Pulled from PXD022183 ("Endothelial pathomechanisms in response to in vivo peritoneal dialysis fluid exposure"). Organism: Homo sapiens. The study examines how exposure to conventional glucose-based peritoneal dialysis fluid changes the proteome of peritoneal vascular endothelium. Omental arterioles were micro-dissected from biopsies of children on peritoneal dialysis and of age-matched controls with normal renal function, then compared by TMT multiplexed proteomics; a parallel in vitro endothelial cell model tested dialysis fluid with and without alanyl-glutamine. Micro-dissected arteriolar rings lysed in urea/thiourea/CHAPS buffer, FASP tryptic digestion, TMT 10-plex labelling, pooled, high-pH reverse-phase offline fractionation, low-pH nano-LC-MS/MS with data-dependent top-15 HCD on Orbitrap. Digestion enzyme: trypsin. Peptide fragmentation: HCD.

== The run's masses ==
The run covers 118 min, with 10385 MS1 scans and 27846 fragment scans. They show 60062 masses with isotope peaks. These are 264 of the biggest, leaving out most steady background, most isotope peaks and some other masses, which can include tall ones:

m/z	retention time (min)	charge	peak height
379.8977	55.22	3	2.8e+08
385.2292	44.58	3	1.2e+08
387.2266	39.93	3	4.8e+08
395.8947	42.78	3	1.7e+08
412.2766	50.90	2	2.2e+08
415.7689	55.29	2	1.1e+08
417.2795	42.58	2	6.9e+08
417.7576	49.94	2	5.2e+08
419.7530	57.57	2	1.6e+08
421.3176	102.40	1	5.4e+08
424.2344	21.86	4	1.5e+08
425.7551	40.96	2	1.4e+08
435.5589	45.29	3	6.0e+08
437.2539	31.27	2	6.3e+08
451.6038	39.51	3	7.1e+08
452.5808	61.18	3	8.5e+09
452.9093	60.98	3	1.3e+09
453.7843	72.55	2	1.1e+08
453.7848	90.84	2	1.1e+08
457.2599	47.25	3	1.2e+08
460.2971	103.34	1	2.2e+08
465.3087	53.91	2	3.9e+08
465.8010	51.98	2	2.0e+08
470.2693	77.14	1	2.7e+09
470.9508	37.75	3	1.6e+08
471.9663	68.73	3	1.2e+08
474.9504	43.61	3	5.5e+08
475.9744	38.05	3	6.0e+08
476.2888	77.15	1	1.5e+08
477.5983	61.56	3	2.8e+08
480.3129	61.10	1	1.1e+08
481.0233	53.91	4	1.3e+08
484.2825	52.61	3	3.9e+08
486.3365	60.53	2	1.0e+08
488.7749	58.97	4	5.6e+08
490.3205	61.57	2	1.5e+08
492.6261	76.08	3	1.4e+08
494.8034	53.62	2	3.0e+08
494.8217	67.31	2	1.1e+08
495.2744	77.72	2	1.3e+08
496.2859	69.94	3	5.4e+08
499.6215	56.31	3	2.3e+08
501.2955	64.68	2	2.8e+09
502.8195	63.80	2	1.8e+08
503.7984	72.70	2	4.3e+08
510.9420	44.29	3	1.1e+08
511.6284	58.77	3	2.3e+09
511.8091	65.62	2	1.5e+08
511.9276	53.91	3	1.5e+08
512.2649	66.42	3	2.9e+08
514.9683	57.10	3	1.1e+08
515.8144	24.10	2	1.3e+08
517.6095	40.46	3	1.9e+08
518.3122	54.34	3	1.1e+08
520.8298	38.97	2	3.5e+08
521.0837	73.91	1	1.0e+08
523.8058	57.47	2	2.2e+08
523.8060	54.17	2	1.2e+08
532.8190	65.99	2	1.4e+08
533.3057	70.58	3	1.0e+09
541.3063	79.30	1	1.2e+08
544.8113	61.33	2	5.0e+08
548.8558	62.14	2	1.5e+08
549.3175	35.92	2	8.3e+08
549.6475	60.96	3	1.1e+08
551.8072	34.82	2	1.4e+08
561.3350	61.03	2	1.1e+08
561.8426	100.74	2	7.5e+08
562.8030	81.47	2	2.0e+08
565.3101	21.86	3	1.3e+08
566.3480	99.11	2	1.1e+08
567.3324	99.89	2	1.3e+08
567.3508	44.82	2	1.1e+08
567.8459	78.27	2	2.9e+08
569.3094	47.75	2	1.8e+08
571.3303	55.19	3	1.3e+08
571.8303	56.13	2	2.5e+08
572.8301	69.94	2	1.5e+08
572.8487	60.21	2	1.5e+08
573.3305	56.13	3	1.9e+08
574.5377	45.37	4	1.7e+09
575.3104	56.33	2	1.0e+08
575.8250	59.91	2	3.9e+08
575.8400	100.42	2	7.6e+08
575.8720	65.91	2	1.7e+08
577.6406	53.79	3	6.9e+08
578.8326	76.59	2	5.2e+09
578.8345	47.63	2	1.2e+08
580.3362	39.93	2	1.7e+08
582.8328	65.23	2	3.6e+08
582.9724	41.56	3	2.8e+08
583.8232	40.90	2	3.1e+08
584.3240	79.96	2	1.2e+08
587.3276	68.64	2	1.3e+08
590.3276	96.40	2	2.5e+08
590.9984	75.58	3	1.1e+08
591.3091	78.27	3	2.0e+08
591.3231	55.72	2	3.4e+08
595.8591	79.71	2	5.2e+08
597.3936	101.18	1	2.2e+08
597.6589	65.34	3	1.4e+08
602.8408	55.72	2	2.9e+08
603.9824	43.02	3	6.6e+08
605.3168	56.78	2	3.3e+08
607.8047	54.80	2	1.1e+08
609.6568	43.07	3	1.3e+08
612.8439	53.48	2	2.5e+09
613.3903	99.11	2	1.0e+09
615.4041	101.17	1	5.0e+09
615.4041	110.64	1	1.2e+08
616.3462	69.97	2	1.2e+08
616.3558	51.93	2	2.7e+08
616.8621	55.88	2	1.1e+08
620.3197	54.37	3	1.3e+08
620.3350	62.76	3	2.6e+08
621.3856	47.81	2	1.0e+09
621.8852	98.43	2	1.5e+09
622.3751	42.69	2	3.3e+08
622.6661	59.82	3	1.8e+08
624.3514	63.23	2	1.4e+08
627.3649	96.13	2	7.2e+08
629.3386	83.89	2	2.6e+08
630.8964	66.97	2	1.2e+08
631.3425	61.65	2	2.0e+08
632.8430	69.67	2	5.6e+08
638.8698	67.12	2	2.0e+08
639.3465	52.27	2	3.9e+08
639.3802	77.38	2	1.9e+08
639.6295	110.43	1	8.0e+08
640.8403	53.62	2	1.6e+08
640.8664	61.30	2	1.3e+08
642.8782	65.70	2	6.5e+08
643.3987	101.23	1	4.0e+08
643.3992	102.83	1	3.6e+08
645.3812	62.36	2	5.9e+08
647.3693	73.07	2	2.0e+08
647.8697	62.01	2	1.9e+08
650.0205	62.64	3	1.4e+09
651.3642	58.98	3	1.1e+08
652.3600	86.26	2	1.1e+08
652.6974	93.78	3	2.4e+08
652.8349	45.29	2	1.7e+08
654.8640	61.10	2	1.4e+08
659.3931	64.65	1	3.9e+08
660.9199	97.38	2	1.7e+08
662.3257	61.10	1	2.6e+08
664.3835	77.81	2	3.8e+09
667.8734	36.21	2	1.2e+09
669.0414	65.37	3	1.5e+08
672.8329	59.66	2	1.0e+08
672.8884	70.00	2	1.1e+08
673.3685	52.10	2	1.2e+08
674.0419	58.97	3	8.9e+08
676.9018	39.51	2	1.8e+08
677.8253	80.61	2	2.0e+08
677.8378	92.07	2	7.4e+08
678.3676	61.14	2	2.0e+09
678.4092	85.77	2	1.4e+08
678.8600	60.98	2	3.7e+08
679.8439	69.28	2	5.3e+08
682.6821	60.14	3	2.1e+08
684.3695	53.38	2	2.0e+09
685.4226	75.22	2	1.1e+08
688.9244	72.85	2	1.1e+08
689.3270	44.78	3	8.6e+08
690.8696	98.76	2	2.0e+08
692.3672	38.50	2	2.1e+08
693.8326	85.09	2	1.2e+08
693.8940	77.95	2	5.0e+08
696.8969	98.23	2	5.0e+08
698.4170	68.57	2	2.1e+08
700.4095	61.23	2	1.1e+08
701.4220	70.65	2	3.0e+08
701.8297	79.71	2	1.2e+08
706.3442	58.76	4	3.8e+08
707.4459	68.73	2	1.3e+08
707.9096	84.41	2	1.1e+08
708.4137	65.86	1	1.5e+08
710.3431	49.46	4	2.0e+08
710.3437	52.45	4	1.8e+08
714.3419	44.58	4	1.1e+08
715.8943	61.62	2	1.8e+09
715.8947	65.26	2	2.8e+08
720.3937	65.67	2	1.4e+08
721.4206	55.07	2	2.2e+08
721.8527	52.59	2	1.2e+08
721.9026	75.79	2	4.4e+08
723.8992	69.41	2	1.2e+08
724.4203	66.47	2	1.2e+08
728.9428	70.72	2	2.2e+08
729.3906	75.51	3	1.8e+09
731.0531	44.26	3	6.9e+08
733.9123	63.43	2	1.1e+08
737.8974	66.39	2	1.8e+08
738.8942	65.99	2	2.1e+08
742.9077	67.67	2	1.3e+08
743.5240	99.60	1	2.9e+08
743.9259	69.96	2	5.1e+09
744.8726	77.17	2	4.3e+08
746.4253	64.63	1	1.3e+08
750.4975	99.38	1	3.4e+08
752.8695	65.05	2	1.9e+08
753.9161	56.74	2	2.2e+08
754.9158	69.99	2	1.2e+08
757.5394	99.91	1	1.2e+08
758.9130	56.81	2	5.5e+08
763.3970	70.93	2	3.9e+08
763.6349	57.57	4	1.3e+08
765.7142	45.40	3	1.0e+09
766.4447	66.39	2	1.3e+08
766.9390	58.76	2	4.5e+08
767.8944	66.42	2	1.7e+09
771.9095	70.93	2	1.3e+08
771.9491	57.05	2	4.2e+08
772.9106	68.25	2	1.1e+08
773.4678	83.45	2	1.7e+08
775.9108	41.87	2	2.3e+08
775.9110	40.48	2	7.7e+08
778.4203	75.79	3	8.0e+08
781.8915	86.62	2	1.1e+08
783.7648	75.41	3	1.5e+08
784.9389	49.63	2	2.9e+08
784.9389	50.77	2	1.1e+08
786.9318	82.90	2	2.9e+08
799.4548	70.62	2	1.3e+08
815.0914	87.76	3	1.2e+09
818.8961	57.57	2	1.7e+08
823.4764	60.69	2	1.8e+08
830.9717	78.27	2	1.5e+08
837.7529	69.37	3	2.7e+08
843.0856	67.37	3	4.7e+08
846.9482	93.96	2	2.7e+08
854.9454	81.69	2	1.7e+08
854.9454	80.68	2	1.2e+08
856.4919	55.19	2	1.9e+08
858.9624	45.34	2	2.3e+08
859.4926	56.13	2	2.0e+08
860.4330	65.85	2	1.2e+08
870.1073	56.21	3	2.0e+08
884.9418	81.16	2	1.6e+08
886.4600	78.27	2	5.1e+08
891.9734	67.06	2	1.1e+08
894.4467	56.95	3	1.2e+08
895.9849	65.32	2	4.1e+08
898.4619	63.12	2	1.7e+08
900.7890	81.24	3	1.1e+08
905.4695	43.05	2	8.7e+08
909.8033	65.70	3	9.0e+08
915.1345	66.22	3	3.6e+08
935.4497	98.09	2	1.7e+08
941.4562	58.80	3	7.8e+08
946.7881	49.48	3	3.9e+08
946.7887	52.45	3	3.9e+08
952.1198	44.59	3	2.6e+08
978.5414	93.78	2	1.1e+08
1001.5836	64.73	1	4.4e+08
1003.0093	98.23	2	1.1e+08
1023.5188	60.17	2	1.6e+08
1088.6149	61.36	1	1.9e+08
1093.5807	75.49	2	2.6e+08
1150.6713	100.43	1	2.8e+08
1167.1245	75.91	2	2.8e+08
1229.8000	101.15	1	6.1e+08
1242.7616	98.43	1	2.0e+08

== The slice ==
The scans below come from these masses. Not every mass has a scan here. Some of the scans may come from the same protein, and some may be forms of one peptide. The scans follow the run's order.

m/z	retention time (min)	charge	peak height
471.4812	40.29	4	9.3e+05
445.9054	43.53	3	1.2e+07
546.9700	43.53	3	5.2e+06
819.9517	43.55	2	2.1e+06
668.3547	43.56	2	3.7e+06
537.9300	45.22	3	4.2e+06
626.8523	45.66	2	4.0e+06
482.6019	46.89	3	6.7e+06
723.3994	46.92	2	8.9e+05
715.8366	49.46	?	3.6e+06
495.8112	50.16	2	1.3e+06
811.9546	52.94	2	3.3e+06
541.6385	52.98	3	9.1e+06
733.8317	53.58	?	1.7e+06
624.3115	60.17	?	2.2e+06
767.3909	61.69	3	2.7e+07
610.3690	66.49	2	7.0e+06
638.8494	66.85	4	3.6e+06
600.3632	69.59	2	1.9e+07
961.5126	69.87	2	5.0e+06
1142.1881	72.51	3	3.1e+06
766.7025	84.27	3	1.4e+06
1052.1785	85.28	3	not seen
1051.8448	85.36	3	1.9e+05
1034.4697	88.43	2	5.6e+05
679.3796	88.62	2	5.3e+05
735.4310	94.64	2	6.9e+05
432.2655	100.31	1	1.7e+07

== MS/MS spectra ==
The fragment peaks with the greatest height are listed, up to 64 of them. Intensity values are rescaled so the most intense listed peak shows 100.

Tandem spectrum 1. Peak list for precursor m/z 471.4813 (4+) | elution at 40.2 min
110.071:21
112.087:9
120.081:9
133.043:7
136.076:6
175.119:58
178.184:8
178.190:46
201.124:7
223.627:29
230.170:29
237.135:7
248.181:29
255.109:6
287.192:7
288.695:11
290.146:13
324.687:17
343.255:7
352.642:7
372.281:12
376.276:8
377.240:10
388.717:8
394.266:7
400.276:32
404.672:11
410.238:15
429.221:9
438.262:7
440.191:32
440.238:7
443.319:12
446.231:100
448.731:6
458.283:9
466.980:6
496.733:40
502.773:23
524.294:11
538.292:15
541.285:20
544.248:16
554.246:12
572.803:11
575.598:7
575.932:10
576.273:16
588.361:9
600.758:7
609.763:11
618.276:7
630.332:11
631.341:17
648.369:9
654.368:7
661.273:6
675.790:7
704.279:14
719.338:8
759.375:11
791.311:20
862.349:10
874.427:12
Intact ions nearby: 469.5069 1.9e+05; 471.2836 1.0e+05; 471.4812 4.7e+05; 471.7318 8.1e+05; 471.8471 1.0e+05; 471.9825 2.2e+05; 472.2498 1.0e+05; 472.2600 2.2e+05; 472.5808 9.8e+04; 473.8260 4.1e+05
Putative peptide: (tmt)-FRDQDLASC(cam)DRDR
Posterior probability: 99%
What each peak is:
  112.09 imm R-NH3
  120.08 imm F
  133.04 imm C(cam)
  175.12 y(1)
  223.63 y(3)^2
  230.17 intact tag
  290.15 y(2)
  324.69 b(3)^2
  352.64 y(5)-NH3^2
  377.24 b(1)
  388.72 b(4)^2
  404.67 y(6)^2
  429.22 y(3)-NH3
  440.19 y(7)^2
  446.23 b(5)^2
  466.98 precursor-H2O^4
  496.73 y(8)^2
  502.77 b(6)^2
  538.29 b(7)^2
  544.25 y(4)-NH3
  554.25 y(9)^2
  572.80 b(8)-H2O^2
  609.76 y(10)-NH3^2
  618.28 y(10)^2
  631.34 b(3)-NH3
  648.37 b(3)
  675.79 y(11)^2
  704.28 y(5)-NH3
  719.34 b(10)^2
  791.31 y(6)-NH3
  862.35 y(7)-NH3
  874.43 b(5)-NH3

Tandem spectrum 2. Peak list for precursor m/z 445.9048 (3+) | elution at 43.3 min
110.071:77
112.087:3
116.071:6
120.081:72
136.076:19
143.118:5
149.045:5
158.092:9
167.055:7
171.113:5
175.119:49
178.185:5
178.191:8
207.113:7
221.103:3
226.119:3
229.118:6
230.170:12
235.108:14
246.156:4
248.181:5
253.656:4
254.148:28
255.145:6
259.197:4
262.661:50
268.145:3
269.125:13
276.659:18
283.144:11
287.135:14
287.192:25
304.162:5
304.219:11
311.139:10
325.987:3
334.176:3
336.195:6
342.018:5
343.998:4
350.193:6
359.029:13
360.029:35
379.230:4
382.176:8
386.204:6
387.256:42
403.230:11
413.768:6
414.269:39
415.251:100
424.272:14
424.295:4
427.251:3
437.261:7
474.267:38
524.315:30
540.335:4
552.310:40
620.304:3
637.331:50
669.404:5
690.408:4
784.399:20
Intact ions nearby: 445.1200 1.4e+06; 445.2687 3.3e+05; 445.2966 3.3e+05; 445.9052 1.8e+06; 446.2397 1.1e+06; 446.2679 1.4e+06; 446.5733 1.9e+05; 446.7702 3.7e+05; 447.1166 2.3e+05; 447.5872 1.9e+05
Putative peptide: (tmt)-GQHFYAVER
Posterior probability: 99%
What each peak is:
  110.07 imm H
  112.09 imm R-NH3
  120.08 imm F
  136.08 imm Y
  143.12 int. AV-CO
  158.09 y(1)-NH3
  171.11 int. AV
  175.12 y(1)
  207.11 int. YA-CO
  229.12 int. VE
  230.17 intact tag
  235.11 int. YA
  259.20 a(1)
  268.15 b(3)-NH3^2
  276.66 b(3)^2
  283.14 int. FY-CO
  287.14 y(2)-NH3
  287.19 b(1)
  304.16 y(2)
  311.14 int. FY
  334.18 int. YAV
  350.19 b(4)^2
  382.18 int. FYA
  386.20 y(3)-NH3
  387.26 a(2)
  403.23 y(3)
  415.25 b(2)
  474.27 y(4)
  524.32 a(3)
  552.31 b(3)
  620.30 y(5)-NH3
  637.33 y(5)
  784.40 y(6)

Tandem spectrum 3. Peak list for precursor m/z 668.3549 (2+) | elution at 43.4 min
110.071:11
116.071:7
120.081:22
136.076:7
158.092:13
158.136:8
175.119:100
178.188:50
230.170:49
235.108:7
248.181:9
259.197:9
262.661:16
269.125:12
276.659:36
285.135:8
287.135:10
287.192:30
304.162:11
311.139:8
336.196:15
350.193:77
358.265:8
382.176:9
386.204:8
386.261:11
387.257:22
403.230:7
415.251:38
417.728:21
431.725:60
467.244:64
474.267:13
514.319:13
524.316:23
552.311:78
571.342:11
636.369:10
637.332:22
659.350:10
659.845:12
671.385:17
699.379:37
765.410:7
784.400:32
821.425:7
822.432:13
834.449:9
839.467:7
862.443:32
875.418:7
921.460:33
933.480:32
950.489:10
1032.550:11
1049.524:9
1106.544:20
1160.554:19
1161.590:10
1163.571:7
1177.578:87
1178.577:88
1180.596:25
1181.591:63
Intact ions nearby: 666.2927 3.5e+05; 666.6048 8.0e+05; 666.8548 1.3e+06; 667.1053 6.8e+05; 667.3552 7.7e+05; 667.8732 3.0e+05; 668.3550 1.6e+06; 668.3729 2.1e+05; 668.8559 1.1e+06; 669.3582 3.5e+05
Same neutral mass as scan 2, at another charge and at about the same time. Shared peaks include that scan's b(3), b(4)^2, y(1), y(2), y(3), y(4), y(5) and y(6).
Putative peptide: (tmt)-GQHFYAVER
Posterior probability: 99%
What each peak is:
  110.07 imm H
  120.08 imm F
  136.08 imm Y
  158.09 y(1)-NH3
  175.12 y(1)
  230.17 intact tag
  235.11 int. YA
  259.20 a(1)
  285.14 int. HF
  287.14 y(2)-NH3
  287.19 b(1)
  304.16 y(2)
  311.14 int. FY
  350.19 b(4)^2
  382.18 int. FYA
  386.20 y(3)-NH3
  387.26 a(2)
  403.23 y(3)
  415.25 b(2)
  431.73 b(5)^2
  467.24 b(6)^2
  474.27 y(4)
  524.32 a(3)
  552.31 b(3)
  637.33 y(5)
  659.35 precursor-H2O^2
  659.85 precursor-NH3^2
  671.39 a(4)
  699.38 b(4)
  784.40 y(6)
  834.45 a(5)
  862.44 b(5)
  921.46 y(7)
  933.48 b(6)
  1032.55 b(7)
  1049.52 y(8)
  1161.59 b(8)

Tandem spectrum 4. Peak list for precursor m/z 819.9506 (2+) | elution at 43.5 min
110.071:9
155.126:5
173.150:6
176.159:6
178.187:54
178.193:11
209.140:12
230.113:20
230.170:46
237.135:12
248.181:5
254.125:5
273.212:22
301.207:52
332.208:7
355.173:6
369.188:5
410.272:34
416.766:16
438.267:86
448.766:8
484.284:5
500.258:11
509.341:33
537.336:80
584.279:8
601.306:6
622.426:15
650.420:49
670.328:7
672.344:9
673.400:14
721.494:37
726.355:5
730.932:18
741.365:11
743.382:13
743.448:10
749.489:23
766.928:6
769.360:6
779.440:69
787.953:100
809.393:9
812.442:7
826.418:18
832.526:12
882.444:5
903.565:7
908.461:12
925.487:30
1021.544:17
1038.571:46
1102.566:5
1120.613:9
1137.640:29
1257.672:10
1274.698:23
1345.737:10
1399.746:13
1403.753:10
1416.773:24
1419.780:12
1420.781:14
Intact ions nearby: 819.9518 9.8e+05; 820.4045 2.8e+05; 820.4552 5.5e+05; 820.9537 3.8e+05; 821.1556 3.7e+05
Putative peptide: (tmt)-AHVIVM(ox)AATNRPN
Posterior probability: 99%
What each peak is:
  110.07 imm H
  230.11 y(2)
  230.17 intact tag
  273.21 a(1)
  301.21 b(1)
  369.19 y(3)-NH3
  410.27 a(2)
  438.27 b(2)
  448.77 b(6)^2
  484.28 b(7)^2
  500.26 y(4)
  509.34 a(3)
  537.34 b(3)
  584.28 y(5)-NH3
  601.31 y(5)
  622.43 a(4)
  650.42 b(4)
  672.34 y(6)
  721.49 a(5)
  726.36 y(7)-NH3
  743.38 y(7)
  749.49 b(5)
  787.95 precursor-CH4SO^2
  826.42 y(8)-CH4SO
  832.53 b(6)-CH4SO
  903.57 b(7)-CH4SO
  925.49 y(9)-CH4SO
  1038.57 y(10)-CH4SO
  1102.57 y(10)
  1137.64 y(11)-CH4SO
  1274.70 y(12)-CH4SO

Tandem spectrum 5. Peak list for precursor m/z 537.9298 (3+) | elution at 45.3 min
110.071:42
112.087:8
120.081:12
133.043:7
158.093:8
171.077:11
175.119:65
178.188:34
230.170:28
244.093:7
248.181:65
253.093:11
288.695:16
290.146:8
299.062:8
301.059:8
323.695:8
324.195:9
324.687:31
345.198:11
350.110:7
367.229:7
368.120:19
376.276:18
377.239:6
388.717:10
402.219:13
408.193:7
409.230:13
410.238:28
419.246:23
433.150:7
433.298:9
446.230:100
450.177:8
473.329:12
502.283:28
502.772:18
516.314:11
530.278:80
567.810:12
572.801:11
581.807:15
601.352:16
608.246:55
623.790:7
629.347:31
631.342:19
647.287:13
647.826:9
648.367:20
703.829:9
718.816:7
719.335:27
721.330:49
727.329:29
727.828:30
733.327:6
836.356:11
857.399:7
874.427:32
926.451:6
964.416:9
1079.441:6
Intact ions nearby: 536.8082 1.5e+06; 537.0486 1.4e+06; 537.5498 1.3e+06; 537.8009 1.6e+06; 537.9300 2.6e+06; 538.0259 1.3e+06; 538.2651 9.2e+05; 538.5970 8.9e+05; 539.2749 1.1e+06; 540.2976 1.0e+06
Compared with scan 1, the neutral mass is about 271.13 Da lighter. The peaks in common include that scan's b(3), b(3)^2, b(4)^2, b(5)^2, b(6)^2, b(10)^2, y(1) and y(2).
Putative peptide: (tmt)-FRDQDLASC(cam)DR
Posterior probability: 99%
What each peak is:
  112.09 imm R-NH3
  120.08 imm F
  133.04 imm C(cam)
  158.09 y(1)-NH3
  175.12 y(1)
  230.17 intact tag
  244.09 int. DQ
  290.15 y(2)
  324.69 b(3)^2
  377.24 b(1)
  388.72 b(4)^2
  433.15 y(3)-NH3
  446.23 b(5)^2
  450.18 y(3)
  502.77 b(6)^2
  516.31 b(2)-NH3
  572.80 b(8)-H2O^2
  581.81 b(8)^2
  608.25 y(5)
  631.34 b(3)-NH3
  648.37 b(3)
  719.34 b(10)^2
  721.33 y(6)
  836.36 y(7)
  874.43 b(5)-NH3
  964.42 y(8)
  1079.44 y(9)

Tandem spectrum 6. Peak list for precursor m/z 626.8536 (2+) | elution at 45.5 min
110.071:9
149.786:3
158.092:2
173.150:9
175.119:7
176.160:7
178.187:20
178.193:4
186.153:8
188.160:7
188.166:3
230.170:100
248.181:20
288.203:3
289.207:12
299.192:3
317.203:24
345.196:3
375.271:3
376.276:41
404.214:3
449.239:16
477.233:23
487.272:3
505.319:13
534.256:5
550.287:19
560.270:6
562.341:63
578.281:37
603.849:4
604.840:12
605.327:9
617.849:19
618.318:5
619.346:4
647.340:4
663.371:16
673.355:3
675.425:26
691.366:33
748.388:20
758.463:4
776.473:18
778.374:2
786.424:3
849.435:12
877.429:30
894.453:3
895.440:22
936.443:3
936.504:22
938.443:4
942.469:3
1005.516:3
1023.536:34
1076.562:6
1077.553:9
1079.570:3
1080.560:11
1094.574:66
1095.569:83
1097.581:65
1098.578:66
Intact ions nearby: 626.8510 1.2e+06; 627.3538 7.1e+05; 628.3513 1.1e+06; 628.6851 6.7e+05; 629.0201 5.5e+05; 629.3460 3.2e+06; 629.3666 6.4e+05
Putative peptide: (tmt)-SC(cam)TLGEK(tmt)
Posterior probability: 99%
What each peak is:
  230.17 intact tag
  289.21 a(1)
  317.20 b(1)
  376.28 y(1)
  449.24 a(2)
  477.23 b(2)
  505.32 y(2)
  550.29 a(3)
  560.27 b(3)-H2O
  562.34 y(3)
  578.28 b(3)
  617.85 precursor-H2O^2
  663.37 a(4)
  673.36 b(4)-H2O
  675.43 y(4)
  691.37 b(4)
  748.39 b(5)
  758.46 y(5)-H2O
  776.47 y(5)
  849.44 a(6)
  877.43 b(6)
  936.50 y(6)

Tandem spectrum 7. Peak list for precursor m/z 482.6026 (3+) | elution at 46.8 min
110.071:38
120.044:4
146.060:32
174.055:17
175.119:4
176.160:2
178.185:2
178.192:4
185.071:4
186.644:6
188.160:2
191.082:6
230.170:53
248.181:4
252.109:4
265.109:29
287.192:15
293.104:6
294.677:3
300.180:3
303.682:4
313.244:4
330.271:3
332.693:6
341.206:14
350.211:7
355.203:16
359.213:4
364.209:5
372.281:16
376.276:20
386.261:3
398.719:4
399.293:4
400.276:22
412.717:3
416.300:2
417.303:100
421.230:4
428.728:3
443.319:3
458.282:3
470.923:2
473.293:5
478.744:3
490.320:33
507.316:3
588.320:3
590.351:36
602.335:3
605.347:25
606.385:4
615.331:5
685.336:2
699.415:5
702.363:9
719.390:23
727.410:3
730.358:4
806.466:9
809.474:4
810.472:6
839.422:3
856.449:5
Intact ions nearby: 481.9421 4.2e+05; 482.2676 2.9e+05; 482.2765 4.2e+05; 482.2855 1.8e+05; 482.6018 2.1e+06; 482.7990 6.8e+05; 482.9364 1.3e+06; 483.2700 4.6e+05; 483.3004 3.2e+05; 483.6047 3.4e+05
Putative peptide: (tmt)-GIW(kyn)HNDNK(tmt)
Posterior probability: 90%
What each peak is:
  110.07 imm H
  230.17 intact tag
  252.11 int. HN
  287.19 b(1)
  355.20 b(4)-H2O^2
  364.21 b(4)^2
  372.28 a(2)
  376.28 y(1)
  400.28 b(2)
  412.72 b(5)-NH3^2
  421.23 b(5)^2
  428.73 y(5)^2
  473.29 y(2)-NH3
  478.74 b(6)^2
  490.32 y(2)
  588.32 y(3)-NH3
  590.35 b(3)
  605.35 y(3)
  699.42 a(4)
  702.36 y(4)-NH3
  719.39 y(4)
  727.41 b(4)
  839.42 y(5)-NH3
  856.45 y(5)

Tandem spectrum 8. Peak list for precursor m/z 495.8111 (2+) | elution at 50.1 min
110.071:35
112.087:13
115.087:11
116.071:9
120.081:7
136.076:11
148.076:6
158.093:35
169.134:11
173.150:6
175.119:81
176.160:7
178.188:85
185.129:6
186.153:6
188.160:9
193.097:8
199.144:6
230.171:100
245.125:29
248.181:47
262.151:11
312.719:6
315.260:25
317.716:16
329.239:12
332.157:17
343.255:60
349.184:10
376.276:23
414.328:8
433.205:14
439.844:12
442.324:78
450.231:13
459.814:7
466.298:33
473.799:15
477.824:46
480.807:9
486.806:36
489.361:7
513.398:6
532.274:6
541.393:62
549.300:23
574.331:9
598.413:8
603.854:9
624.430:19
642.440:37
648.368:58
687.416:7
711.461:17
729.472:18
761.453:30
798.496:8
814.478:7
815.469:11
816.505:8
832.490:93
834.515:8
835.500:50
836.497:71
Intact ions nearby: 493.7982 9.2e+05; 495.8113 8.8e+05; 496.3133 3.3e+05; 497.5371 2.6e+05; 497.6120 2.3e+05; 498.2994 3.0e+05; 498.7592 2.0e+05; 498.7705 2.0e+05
Putative peptide: (tmt)-LVVTSSR
Posterior probability: 99%
What each peak is:
  112.09 imm R-NH3
  158.09 y(1)-NH3
  175.12 y(1)
  199.14 int. VV
  230.17 intact tag
  245.13 y(2)-NH3
  262.15 y(2)
  315.26 a(1)
  332.16 y(3)-NH3
  343.26 b(1)
  349.18 y(3)
  414.33 a(2)
  433.21 y(4)-NH3
  442.32 b(2)
  450.23 y(4)
  486.81 precursor-H2O^2
  513.40 a(3)
  532.27 y(5)-NH3
  541.39 b(3)
  549.30 y(5)
  624.43 b(4)-H2O
  642.44 b(4)
  648.37 y(6)
  711.46 b(5)-H2O
  729.47 b(5)
  798.50 b(6)-H2O
  816.51 b(6)

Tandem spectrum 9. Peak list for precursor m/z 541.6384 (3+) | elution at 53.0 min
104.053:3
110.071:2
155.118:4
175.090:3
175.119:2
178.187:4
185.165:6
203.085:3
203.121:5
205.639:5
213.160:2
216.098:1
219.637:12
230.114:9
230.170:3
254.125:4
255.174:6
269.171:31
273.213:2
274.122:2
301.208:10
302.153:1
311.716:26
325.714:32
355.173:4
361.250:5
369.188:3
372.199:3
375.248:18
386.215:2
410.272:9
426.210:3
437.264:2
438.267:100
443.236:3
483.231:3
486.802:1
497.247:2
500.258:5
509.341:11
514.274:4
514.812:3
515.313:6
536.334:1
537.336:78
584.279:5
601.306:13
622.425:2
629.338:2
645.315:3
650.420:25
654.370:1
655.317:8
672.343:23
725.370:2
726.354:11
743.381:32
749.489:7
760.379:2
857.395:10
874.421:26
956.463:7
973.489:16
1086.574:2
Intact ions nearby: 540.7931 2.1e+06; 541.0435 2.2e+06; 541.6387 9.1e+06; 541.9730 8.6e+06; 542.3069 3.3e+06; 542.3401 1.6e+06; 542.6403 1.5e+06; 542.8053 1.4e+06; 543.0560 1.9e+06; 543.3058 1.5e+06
Relative to scan 4, the neutral mass is about 15.99 Da lighter. Recurring here: that scan's b(3), b(4), b(5), y(2), y(4), y(5), y(6) and y(7). Shifted by that mass: that scan's y(10) to 1086.57.
Putative peptide: (tmt)-AHVIVMAATNRPN
Posterior probability: 99%
What each peak is:
  104.05 imm M
  110.07 imm H
  175.09 int. MA-CO
  185.17 int. VI-CO
  203.09 int. MA
  213.16 int. VI
  216.10 int. TN
  219.64 b(2)^2
  230.11 y(2)
  230.17 intact tag
  269.17 b(3)^2
  273.21 a(1)
  274.12 int. MAA
  301.21 b(1)
  302.15 int. VMA
  325.71 b(4)^2
  369.19 y(3)-NH3
  372.20 int. TNR
  375.25 b(5)^2
  386.22 y(3)
  410.27 a(2)
  438.27 b(2)
  443.24 int. ATNR
  483.23 y(4)-NH3
  500.26 y(4)
  509.34 a(3)
  537.34 b(3)
  584.28 y(5)-NH3
  601.31 y(5)
  622.43 a(4)
  650.42 b(4)
  655.32 y(6)-NH3
  672.34 y(6)
  725.37 y(7)-H2O
  726.35 y(7)-NH3
  743.38 y(7)
  749.49 b(5)
  857.40 y(8)-NH3
  874.42 y(8)
  956.46 y(9)-NH3
  973.49 y(9)
  1086.57 y(10)

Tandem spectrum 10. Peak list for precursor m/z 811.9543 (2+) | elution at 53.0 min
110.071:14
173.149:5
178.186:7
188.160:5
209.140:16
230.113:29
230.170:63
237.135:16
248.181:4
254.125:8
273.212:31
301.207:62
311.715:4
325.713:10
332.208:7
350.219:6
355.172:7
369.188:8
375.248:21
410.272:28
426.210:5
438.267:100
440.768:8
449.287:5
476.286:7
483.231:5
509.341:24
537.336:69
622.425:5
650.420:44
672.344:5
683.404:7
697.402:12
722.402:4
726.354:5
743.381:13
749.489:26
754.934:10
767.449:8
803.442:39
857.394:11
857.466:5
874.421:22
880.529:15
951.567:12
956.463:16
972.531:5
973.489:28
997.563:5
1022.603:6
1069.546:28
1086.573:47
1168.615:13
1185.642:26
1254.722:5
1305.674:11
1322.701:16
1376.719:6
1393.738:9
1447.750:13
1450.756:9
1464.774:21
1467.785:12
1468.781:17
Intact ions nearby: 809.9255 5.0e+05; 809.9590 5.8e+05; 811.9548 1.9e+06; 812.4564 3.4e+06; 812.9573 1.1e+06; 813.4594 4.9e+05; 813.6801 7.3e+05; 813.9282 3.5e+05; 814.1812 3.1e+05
Same neutral mass as scan 9, at another charge and at about the same time. Shared peaks include scan 9's b(4), b(5), y(2), y(6), y(7), y(8), y(9) and y(10).
Putative peptide: (tmt)-AHVIVMAATNRPN
Posterior probability: 99%
What each peak is:
  110.07 imm H
  209.14 int. HV-CO
  230.11 y(2)
  230.17 intact tag
  237.14 int. HV
  273.21 a(1)
  301.21 b(1)
  350.22 int. HVI
  369.19 y(3)-NH3
  410.27 a(2)
  438.27 b(2)
  440.77 b(6)^2
  449.29 int. HVIV
  476.29 b(7)^2
  483.23 y(4)-NH3
  509.34 a(3)
  537.34 b(3)
  622.43 a(4)
  650.42 b(4)
  672.34 y(6)
  697.40 b(11)^2
  726.35 y(7)-NH3
  743.38 y(7)
  749.49 b(5)
  803.44 precursor-NH3^2
  857.39 y(8)-NH3
  874.42 y(8)
  880.53 b(6)
  951.57 b(7)
  956.46 y(9)-NH3
  973.49 y(9)
  1022.60 b(8)
  1069.55 y(10)-NH3
  1086.57 y(10)
  1168.62 y(11)-NH3
  1185.64 y(11)
  1305.67 y(12)-NH3
  1322.70 y(12)

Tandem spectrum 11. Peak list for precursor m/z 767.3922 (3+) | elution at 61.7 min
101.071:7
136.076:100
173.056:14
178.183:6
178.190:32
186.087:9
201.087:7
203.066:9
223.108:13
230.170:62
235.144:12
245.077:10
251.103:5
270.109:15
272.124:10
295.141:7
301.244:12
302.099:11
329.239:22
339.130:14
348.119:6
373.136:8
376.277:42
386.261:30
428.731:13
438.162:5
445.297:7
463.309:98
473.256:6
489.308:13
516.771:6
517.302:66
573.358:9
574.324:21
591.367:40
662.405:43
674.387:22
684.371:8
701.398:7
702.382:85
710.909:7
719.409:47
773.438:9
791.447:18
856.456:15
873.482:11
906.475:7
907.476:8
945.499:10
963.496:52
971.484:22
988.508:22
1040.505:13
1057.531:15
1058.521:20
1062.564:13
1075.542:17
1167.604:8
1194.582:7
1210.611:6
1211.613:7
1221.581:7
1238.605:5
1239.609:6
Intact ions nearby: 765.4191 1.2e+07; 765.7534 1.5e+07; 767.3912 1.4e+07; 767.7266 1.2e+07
Putative peptide: no peptide assigned

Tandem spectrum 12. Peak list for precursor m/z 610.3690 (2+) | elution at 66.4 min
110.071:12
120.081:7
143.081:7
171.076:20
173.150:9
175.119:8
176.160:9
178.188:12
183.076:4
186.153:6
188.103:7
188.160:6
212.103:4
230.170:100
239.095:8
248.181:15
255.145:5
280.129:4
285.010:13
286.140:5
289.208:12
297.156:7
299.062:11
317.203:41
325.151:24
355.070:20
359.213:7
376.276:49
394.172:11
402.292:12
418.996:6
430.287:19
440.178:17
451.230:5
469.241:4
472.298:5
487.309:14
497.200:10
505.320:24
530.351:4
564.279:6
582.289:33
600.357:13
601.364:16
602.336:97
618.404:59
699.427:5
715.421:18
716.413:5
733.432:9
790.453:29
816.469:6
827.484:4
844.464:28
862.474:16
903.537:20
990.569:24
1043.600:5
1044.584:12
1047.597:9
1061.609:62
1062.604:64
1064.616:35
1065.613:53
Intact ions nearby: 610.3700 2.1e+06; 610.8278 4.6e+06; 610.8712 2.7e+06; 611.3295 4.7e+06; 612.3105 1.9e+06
Putative peptide: (tmt)-SLGDLEK(tmt)
Posterior probability: 99%
What each peak is:
  230.17 intact tag
  286.14 int. LGD
  289.21 a(1)
  317.20 b(1)
  376.28 y(1)
  402.29 a(2)
  430.29 b(2)
  487.31 b(3)
  505.32 y(2)
  601.36 precursor-H2O^2
  602.34 b(4)
  618.40 y(3)
  715.42 b(5)
  733.43 y(4)
  790.45 y(5)
  816.47 a(6)
  844.46 b(6)
  903.54 y(6)

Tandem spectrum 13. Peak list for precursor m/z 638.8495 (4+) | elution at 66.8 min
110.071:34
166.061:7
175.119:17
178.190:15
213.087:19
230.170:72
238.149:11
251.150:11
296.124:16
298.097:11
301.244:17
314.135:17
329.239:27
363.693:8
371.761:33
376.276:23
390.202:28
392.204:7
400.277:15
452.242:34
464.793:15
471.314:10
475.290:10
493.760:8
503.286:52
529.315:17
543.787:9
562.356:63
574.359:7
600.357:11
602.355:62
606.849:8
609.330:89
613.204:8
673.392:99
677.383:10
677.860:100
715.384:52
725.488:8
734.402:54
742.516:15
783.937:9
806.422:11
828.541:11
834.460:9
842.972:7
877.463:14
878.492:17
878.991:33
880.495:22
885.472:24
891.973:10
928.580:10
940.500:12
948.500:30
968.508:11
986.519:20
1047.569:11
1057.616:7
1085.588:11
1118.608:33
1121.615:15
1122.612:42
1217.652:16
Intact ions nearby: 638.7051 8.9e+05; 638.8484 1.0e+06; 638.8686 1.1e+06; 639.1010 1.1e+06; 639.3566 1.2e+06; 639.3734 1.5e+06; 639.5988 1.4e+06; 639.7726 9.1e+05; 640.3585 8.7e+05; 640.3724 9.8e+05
Putative peptide: (tmt)-C(cam)IVAPDTVIHC(cam)EGEPIK(tmt)R
Posterior probability: 99%
What each peak is:
  110.07 imm H
  175.12 y(1)
  213.09 int. PD
  230.17 intact tag
  251.15 int. IH
  296.12 int. PDT-H2O
  298.10 int. HC(cam)
  314.14 int. PDT
  371.76 y(4)^2
  390.20 b(1)
  452.24 y(9)^3
  464.79 y(6)^2
  475.29 a(2)
  503.29 b(2)
  529.32 y(7)^2
  574.36 a(3)
  602.36 b(3)
  609.33 y(8)^2
  673.39 b(4)
  677.86 y(9)^2
  725.49 y(4)-NH3
  734.40 y(10)^2
  742.52 y(4)
  783.94 y(11)^2
  834.46 y(12)^2
  885.47 b(6)
  891.97 y(13)^2
  928.58 y(6)
  940.50 y(14)^2
  968.51 b(7)-H2O
  986.52 b(7)
  1057.62 y(7)
  1085.59 b(8)
  1217.65 y(8)

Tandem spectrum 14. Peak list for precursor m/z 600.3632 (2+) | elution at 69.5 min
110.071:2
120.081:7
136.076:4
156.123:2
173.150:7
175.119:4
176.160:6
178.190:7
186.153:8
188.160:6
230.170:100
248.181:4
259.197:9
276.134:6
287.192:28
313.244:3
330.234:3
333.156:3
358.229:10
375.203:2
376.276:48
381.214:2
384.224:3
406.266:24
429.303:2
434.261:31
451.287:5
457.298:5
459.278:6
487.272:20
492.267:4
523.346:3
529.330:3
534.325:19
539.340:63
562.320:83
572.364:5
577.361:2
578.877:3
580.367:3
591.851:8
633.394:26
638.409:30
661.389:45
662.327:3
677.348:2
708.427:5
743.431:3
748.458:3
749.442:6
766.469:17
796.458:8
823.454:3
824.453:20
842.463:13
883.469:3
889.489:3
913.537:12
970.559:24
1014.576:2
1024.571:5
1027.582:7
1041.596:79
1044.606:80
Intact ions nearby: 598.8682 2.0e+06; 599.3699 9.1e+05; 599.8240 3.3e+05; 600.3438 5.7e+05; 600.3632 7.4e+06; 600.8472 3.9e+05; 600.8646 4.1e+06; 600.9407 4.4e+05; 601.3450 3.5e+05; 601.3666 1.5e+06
Putative peptide: (tmt)-GAVYGFK(tmt)
Posterior probability: 99%
What each peak is:
  120.08 imm F
  136.08 imm Y
  230.17 intact tag
  259.20 a(1)
  287.19 b(1)
  330.23 a(2)
  358.23 b(2)
  376.28 y(1)
  429.30 a(3)
  457.30 b(3)
  523.35 y(2)
  580.37 y(3)
  591.85 precursor-NH3^2
  743.43 y(4)
  796.46 a(6)
  824.45 b(6)
  913.54 y(6)

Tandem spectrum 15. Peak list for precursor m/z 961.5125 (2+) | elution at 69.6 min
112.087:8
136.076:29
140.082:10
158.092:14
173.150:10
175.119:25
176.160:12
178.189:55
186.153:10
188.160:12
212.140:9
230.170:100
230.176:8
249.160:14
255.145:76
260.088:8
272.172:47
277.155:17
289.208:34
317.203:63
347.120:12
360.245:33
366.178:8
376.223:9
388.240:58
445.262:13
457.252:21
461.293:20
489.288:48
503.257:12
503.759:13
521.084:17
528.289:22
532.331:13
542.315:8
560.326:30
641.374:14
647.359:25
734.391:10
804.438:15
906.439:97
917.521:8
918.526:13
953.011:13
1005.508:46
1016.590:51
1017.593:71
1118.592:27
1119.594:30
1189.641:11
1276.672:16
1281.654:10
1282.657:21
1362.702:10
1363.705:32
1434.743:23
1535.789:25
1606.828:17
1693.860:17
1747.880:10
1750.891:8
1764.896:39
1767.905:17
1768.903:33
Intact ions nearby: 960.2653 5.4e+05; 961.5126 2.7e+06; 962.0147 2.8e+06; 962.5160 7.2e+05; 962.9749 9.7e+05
Putative peptide: (tmt)-SATASSGDVLYIAGQPR
Posterior probability: 99%
What each peak is:
  112.09 imm R-NH3
  136.08 imm Y
  158.09 y(1)-NH3
  175.12 y(1)
  230.17 intact tag
  249.16 int. LY-CO
  255.15 y(2)-NH3
  260.09 int. SGD
  272.17 y(2)
  277.16 int. LY
  289.21 a(1)
  317.20 b(1)
  347.12 int. SSGD
  360.25 a(2)
  376.22 int. VLY
  388.24 b(2)
  457.25 y(4)
  461.29 a(3)
  489.29 b(3)
  528.29 y(5)
  532.33 a(4)
  542.32 b(4)-H2O
  560.33 b(4)
  641.37 y(6)
  647.36 b(5)
  734.39 b(6)
  804.44 y(7)
  906.44 b(8)
  917.52 y(8)
  1005.51 b(9)
  1016.59 y(9)
  1118.59 b(10)
  1119.59 b(10) 13C
  1281.65 b(11)
  1362.70 y(13)

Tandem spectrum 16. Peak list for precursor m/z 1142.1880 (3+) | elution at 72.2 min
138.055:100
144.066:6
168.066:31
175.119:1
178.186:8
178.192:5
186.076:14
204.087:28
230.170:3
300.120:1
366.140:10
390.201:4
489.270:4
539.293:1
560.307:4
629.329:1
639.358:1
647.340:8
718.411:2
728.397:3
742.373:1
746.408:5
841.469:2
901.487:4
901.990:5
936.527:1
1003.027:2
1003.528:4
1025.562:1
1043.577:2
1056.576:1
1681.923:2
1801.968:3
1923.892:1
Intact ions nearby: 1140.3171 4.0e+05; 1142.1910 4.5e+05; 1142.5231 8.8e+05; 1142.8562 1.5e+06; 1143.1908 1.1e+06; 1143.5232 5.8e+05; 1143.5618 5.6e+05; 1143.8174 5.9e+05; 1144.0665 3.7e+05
Putative peptide: (tmt)-C(cam)VASVPSIPGLN(HexNAc5Hex5)R
Posterior probability: 90%
What each peak is:
  138.06 HexNAc fragment
  144.07 HexNAc fragment
  168.07 HexNAc-2H2O
  175.12 y(1)
  186.08 HexNAc-H2O
  204.09 HexNAc
  230.17 intact tag
  366.14 HexHexNAc
  390.20 b(1)
  489.27 b(2)
  539.29 y(5)-NH3
  560.31 b(3)
  629.33 b(4)-H2O
  647.34 b(4)
  718.41 a(5)
  728.40 b(5)-H2O
  746.41 b(5)
  901.49 Y1^2
  901.99 Y1^2 13C
  1003.03 Y2^2
  1003.53 Y2^2 13C
  1025.56 b(8)-H2O
  1043.58 b(8)
  1801.97 Y1

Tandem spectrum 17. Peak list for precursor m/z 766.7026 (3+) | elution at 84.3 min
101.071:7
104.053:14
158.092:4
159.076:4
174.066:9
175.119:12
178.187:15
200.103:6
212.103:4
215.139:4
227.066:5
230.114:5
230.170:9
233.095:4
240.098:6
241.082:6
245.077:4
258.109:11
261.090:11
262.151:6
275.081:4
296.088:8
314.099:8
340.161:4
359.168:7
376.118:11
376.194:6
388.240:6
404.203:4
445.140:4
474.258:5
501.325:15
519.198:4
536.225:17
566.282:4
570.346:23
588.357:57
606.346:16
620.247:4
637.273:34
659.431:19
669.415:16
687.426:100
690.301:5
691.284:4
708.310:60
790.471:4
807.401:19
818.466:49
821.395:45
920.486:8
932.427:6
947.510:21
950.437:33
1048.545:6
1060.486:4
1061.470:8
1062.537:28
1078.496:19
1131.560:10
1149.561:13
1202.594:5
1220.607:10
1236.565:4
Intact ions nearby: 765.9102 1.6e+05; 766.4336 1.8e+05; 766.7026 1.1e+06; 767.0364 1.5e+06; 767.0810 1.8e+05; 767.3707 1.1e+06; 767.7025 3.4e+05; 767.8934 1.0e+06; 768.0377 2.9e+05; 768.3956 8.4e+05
Putative peptide: (tmt)-GTLSVMEDSAQEIATC(cam)NSR
Posterior probability: 99%
What each peak is:
  101.07 imm Q
  104.05 imm M
  158.09 y(1)-NH3
  159.08 int. SA
  175.12 y(1)
  200.10 int. AQ
  215.14 int. TL
  227.07 int. ED-H2O
  230.11 int. QE-CO
  230.17 intact tag
  233.10 int. ME-CO
  240.10 int. QE-H2O
  245.08 int. ED
  258.11 int. QE
  261.09 int. ME
  262.15 y(2)
  275.08 int. C(cam)N
  359.17 y(3)-NH3
  376.12 int. MED
  376.19 y(3)
  388.24 b(2)
  501.33 b(3)
  519.20 y(4)-NH3
  536.23 y(4)
  570.35 b(4)-H2O
  588.36 b(4)
  620.25 y(5)-NH3
  637.27 y(5)
  659.43 a(5)
  669.42 b(5)-H2O
  687.43 b(5)
  690.30 y(6)-H2O
  691.28 y(6)-NH3
  708.31 y(6)
  790.47 a(6)
  818.47 b(6)
  821.40 y(7)
  932.43 y(8)-H2O
  947.51 b(7)
  950.44 y(8)
  1060.49 y(9)-H2O
  1061.47 y(9)-NH3
  1062.54 b(8)
  1078.50 y(9)
  1131.56 b(9)-H2O
  1149.56 b(9)
  1202.59 b(10)-H2O
  1220.61 b(10)
  1236.57 y(11)

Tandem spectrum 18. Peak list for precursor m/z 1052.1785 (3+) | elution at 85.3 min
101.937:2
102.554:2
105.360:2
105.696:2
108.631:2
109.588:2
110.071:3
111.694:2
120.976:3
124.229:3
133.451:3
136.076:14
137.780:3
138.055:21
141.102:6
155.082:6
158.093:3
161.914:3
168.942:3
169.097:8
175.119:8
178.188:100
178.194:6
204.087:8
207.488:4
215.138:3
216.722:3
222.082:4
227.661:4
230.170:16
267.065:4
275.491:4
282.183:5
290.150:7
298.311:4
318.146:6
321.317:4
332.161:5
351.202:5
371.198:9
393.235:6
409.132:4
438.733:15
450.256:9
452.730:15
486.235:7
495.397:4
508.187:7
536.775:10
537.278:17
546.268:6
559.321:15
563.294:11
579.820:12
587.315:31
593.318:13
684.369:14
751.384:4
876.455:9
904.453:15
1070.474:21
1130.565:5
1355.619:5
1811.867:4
Putative peptide: (tmt)-YGHPGYPALVTYSYGGAVPSYC(cam)PAYGR isolated at M+2
Posterior probability: 90%
What each peak is:
  110.07 imm H
  136.08 imm Y
  158.09 y(1)-NH3
  175.12 y(1)
  230.17 intact tag
  282.18 int. PAL
  318.15 int. PGY
  332.16 int. YPA
  371.20 b(5)^2
  393.24 b(1)
  450.26 b(2)
  452.73 b(6)^2
  486.24 int. PGYPA
  508.19 int. PSYC(cam)
  536.78 b(8)^2
  537.28 b(8)^2 13C
  546.27 y(5)-NH3
  559.32 a(3)
  563.29 y(5)
  587.32 b(3)
  593.32 b(9)^2
  684.37 b(4)
  876.46 a(6)
  904.45 b(6)
  1070.47 y(9)

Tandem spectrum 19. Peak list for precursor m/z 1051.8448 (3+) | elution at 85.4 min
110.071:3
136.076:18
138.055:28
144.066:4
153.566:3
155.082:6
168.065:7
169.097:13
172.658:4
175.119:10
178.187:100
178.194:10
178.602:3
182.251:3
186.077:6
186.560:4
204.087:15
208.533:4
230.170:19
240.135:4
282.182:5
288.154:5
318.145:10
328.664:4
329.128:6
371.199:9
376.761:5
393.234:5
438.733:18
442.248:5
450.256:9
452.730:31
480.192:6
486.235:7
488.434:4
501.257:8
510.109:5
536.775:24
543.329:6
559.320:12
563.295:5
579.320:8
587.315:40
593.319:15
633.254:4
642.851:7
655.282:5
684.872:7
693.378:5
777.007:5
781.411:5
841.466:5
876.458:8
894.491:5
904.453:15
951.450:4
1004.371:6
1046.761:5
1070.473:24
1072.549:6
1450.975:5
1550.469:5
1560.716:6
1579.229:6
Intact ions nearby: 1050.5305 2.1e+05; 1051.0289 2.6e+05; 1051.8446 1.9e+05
Putative peptide: (tmt)-YGHPGYPALVTYSYGGAVPSYC(cam)PAYGR isolated at M+1
Posterior probability: 99%
What each peak is:
  110.07 imm H
  136.08 imm Y
  175.12 y(1)
  230.17 intact tag
  282.18 int. PAL
  318.15 int. PGY
  329.13 int. C(cam)PA
  371.20 b(5)^2
  393.23 b(1)
  450.26 b(2)
  452.73 b(6)^2
  486.24 int. PGYPA
  501.26 b(7)^2
  536.78 b(8)^2
  559.32 a(3)
  563.30 y(5)
  587.32 b(3)
  593.32 b(9)^2
  642.85 b(10)^2
  693.38 b(11)^2
  876.46 a(6)
  904.45 b(6)
  1070.47 y(9)
  1072.55 b(8)

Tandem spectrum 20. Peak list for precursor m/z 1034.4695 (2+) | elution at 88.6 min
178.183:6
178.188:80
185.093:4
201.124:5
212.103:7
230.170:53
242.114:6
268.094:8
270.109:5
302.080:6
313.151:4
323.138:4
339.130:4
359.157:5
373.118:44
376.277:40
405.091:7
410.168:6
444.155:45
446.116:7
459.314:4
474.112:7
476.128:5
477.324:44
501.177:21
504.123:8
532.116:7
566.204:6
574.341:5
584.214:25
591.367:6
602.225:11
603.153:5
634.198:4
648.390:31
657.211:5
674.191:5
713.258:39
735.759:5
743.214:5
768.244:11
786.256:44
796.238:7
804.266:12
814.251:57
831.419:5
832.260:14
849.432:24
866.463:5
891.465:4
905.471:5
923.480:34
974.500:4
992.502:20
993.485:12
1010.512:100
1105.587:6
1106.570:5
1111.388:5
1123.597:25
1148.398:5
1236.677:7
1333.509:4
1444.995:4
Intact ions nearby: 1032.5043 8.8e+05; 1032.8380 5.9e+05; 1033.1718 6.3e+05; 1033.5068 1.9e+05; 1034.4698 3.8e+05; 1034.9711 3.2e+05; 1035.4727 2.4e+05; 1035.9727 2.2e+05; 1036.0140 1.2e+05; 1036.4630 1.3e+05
Putative peptide: unknown

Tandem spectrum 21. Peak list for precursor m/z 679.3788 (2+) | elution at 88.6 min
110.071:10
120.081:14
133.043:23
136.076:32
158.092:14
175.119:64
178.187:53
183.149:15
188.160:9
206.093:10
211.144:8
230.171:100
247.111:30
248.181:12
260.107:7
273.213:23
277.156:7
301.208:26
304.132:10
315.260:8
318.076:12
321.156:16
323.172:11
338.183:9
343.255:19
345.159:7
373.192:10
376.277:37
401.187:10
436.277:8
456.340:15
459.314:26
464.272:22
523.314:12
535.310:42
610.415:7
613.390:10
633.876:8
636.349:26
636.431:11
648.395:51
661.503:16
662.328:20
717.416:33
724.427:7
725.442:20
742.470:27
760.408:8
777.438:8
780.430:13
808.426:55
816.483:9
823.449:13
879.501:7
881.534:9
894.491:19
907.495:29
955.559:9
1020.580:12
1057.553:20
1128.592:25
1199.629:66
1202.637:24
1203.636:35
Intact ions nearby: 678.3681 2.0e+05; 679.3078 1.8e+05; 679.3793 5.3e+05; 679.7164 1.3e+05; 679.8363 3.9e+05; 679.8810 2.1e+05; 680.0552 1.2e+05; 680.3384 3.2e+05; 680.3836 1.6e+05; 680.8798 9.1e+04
Putative peptide: (tmt)-AYALC(cam)VLYR
Posterior probability: 99%
What each peak is:
  133.04 imm C(cam)
  136.08 imm Y
  158.09 y(1)-NH3
  175.12 y(1)
  230.17 intact tag
  273.21 a(1)
  301.21 b(1)
  321.16 y(2)-NH3
  338.18 y(2)
  345.16 int. ALC(cam)
  373.19 int. LC(cam)V
  436.28 a(2)
  464.27 b(2)
  535.31 b(3)
  648.40 b(4)
  780.43 a(5)
  808.43 b(5)
  823.45 y(6)
  879.50 a(6)
  894.49 y(7)
  907.50 b(6)
  1020.58 b(7)
  1057.55 y(8)

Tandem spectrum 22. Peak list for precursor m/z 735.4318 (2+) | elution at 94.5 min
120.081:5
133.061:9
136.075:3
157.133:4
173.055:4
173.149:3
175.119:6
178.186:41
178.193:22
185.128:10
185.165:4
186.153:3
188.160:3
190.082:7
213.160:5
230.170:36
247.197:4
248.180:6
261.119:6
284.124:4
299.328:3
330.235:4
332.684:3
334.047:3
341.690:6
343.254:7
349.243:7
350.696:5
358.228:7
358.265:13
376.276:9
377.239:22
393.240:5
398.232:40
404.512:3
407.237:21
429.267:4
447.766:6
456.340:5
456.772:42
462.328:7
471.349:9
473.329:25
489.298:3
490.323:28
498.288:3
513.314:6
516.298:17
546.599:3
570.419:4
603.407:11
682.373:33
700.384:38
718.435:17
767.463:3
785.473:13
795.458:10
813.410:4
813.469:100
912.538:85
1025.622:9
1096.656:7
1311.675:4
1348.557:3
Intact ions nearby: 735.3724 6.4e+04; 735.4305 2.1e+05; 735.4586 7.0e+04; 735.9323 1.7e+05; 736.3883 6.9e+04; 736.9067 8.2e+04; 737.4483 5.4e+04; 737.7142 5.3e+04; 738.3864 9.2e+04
Putative peptide: (tmt)-QASPSIVIALAGN
Posterior probability: 99%
What each peak is:
  133.06 y(1)
  157.13 int. IA-CO
  173.06 y(2)-NH3
  185.13 int. IA
  185.17 int. IV-CO
  190.08 y(2)
  213.16 int. IV
  230.17 intact tag
  261.12 y(3)
  330.24 a(1)
  358.23 b(1)
  429.27 b(2)
  498.29 b(3)-H2O
  516.30 b(3)
  682.37 b(5)-H2O
  700.38 b(5)
  785.47 a(6)
  795.46 b(6)-H2O
  813.47 b(6)
  912.54 b(7)
  1025.62 b(8)
  1096.66 b(9)

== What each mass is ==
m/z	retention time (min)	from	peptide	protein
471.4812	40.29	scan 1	(tmt)-FRDQDLASC(cam)DRDR	LUC7L2
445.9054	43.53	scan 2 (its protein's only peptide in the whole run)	(tmt)-GQHFYAVER	TRIP6 (rests on one peptide)
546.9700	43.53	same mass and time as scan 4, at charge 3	(tmt)-AHVIVM(ox)AATNRPN	VCP
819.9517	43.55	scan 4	(tmt)-AHVIVM(ox)AATNRPN	VCP
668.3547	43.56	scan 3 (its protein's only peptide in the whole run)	(tmt)-GQHFYAVER	TRIP6 (rests on one peptide)
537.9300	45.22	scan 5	(tmt)-FRDQDLASC(cam)DR	LUC7L2
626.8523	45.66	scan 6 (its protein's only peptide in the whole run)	(tmt)-SC(cam)TLGEK(tmt)	FABP5 (rests on one peptide)
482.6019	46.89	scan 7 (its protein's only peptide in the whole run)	(tmt)-GIW(kyn)HNDNK(tmt)	CKB (or a close relative) (rests on one peptide)
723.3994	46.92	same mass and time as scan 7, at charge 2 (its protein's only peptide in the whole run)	(tmt)-GIW(kyn)HNDNK(tmt)	CKB (or a close relative) (rests on one peptide)
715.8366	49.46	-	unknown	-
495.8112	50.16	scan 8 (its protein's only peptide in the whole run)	(tmt)-LVVTSSR	WDR37 (rests on one peptide)
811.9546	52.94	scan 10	(tmt)-AHVIVMAATNRPN	VCP
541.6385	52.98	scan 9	(tmt)-AHVIVMAATNRPN	VCP
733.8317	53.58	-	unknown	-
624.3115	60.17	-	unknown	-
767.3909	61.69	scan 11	unknown	-
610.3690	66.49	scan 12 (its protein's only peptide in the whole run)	(tmt)-SLGDLEK(tmt)	SMARCA2 (or a close relative) (rests on one peptide)
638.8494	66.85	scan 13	(tmt)-C(cam)IVAPDTVIHC(cam)EGEPIK(tmt)R	VCP
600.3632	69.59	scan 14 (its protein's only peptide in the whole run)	(tmt)-GAVYGFK(tmt)	FMNL3 (or a close relative) (rests on one peptide)
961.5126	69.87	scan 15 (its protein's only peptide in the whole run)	(tmt)-SATASSGDVLYIAGQPR	ITGA1 (rests on one peptide)
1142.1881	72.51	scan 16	(tmt)-C(cam)VASVPSIPGLN(HexNAc5Hex5)R	MCAM
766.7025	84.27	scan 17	(tmt)-GTLSVMEDSAQEIATC(cam)NSR	BCAM
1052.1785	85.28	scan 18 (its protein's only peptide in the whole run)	(tmt)-YGHPGYPALVTYSYGGAVPSYC(cam)PAYGR isolated at M+2	TNS2 (rests on one peptide)
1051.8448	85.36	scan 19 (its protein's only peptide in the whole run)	(tmt)-YGHPGYPALVTYSYGGAVPSYC(cam)PAYGR isolated at M+1	TNS2 (rests on one peptide)
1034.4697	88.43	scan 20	unknown	-
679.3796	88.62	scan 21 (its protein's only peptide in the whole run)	(tmt)-AYALC(cam)VLYR	INPP5D (rests on one peptide)
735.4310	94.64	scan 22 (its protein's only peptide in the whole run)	(tmt)-QASPSIVIALAGN	RAB5B (rests on one peptide)
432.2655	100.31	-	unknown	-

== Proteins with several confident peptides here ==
- Scans 1 and 5: 2 peptides of Putative RNA-binding protein Luc7-like 2 (LUC7L2, Q9Y383). These scans cover residues 340-352 of its 392 residues.
- Scans 4, 9, 10 and 13: 2 peptides of Transitional endoplasmic reticulum ATPase (VCP, P55072). These scans cover residues 174-191 and 339-351 of its 806 residues.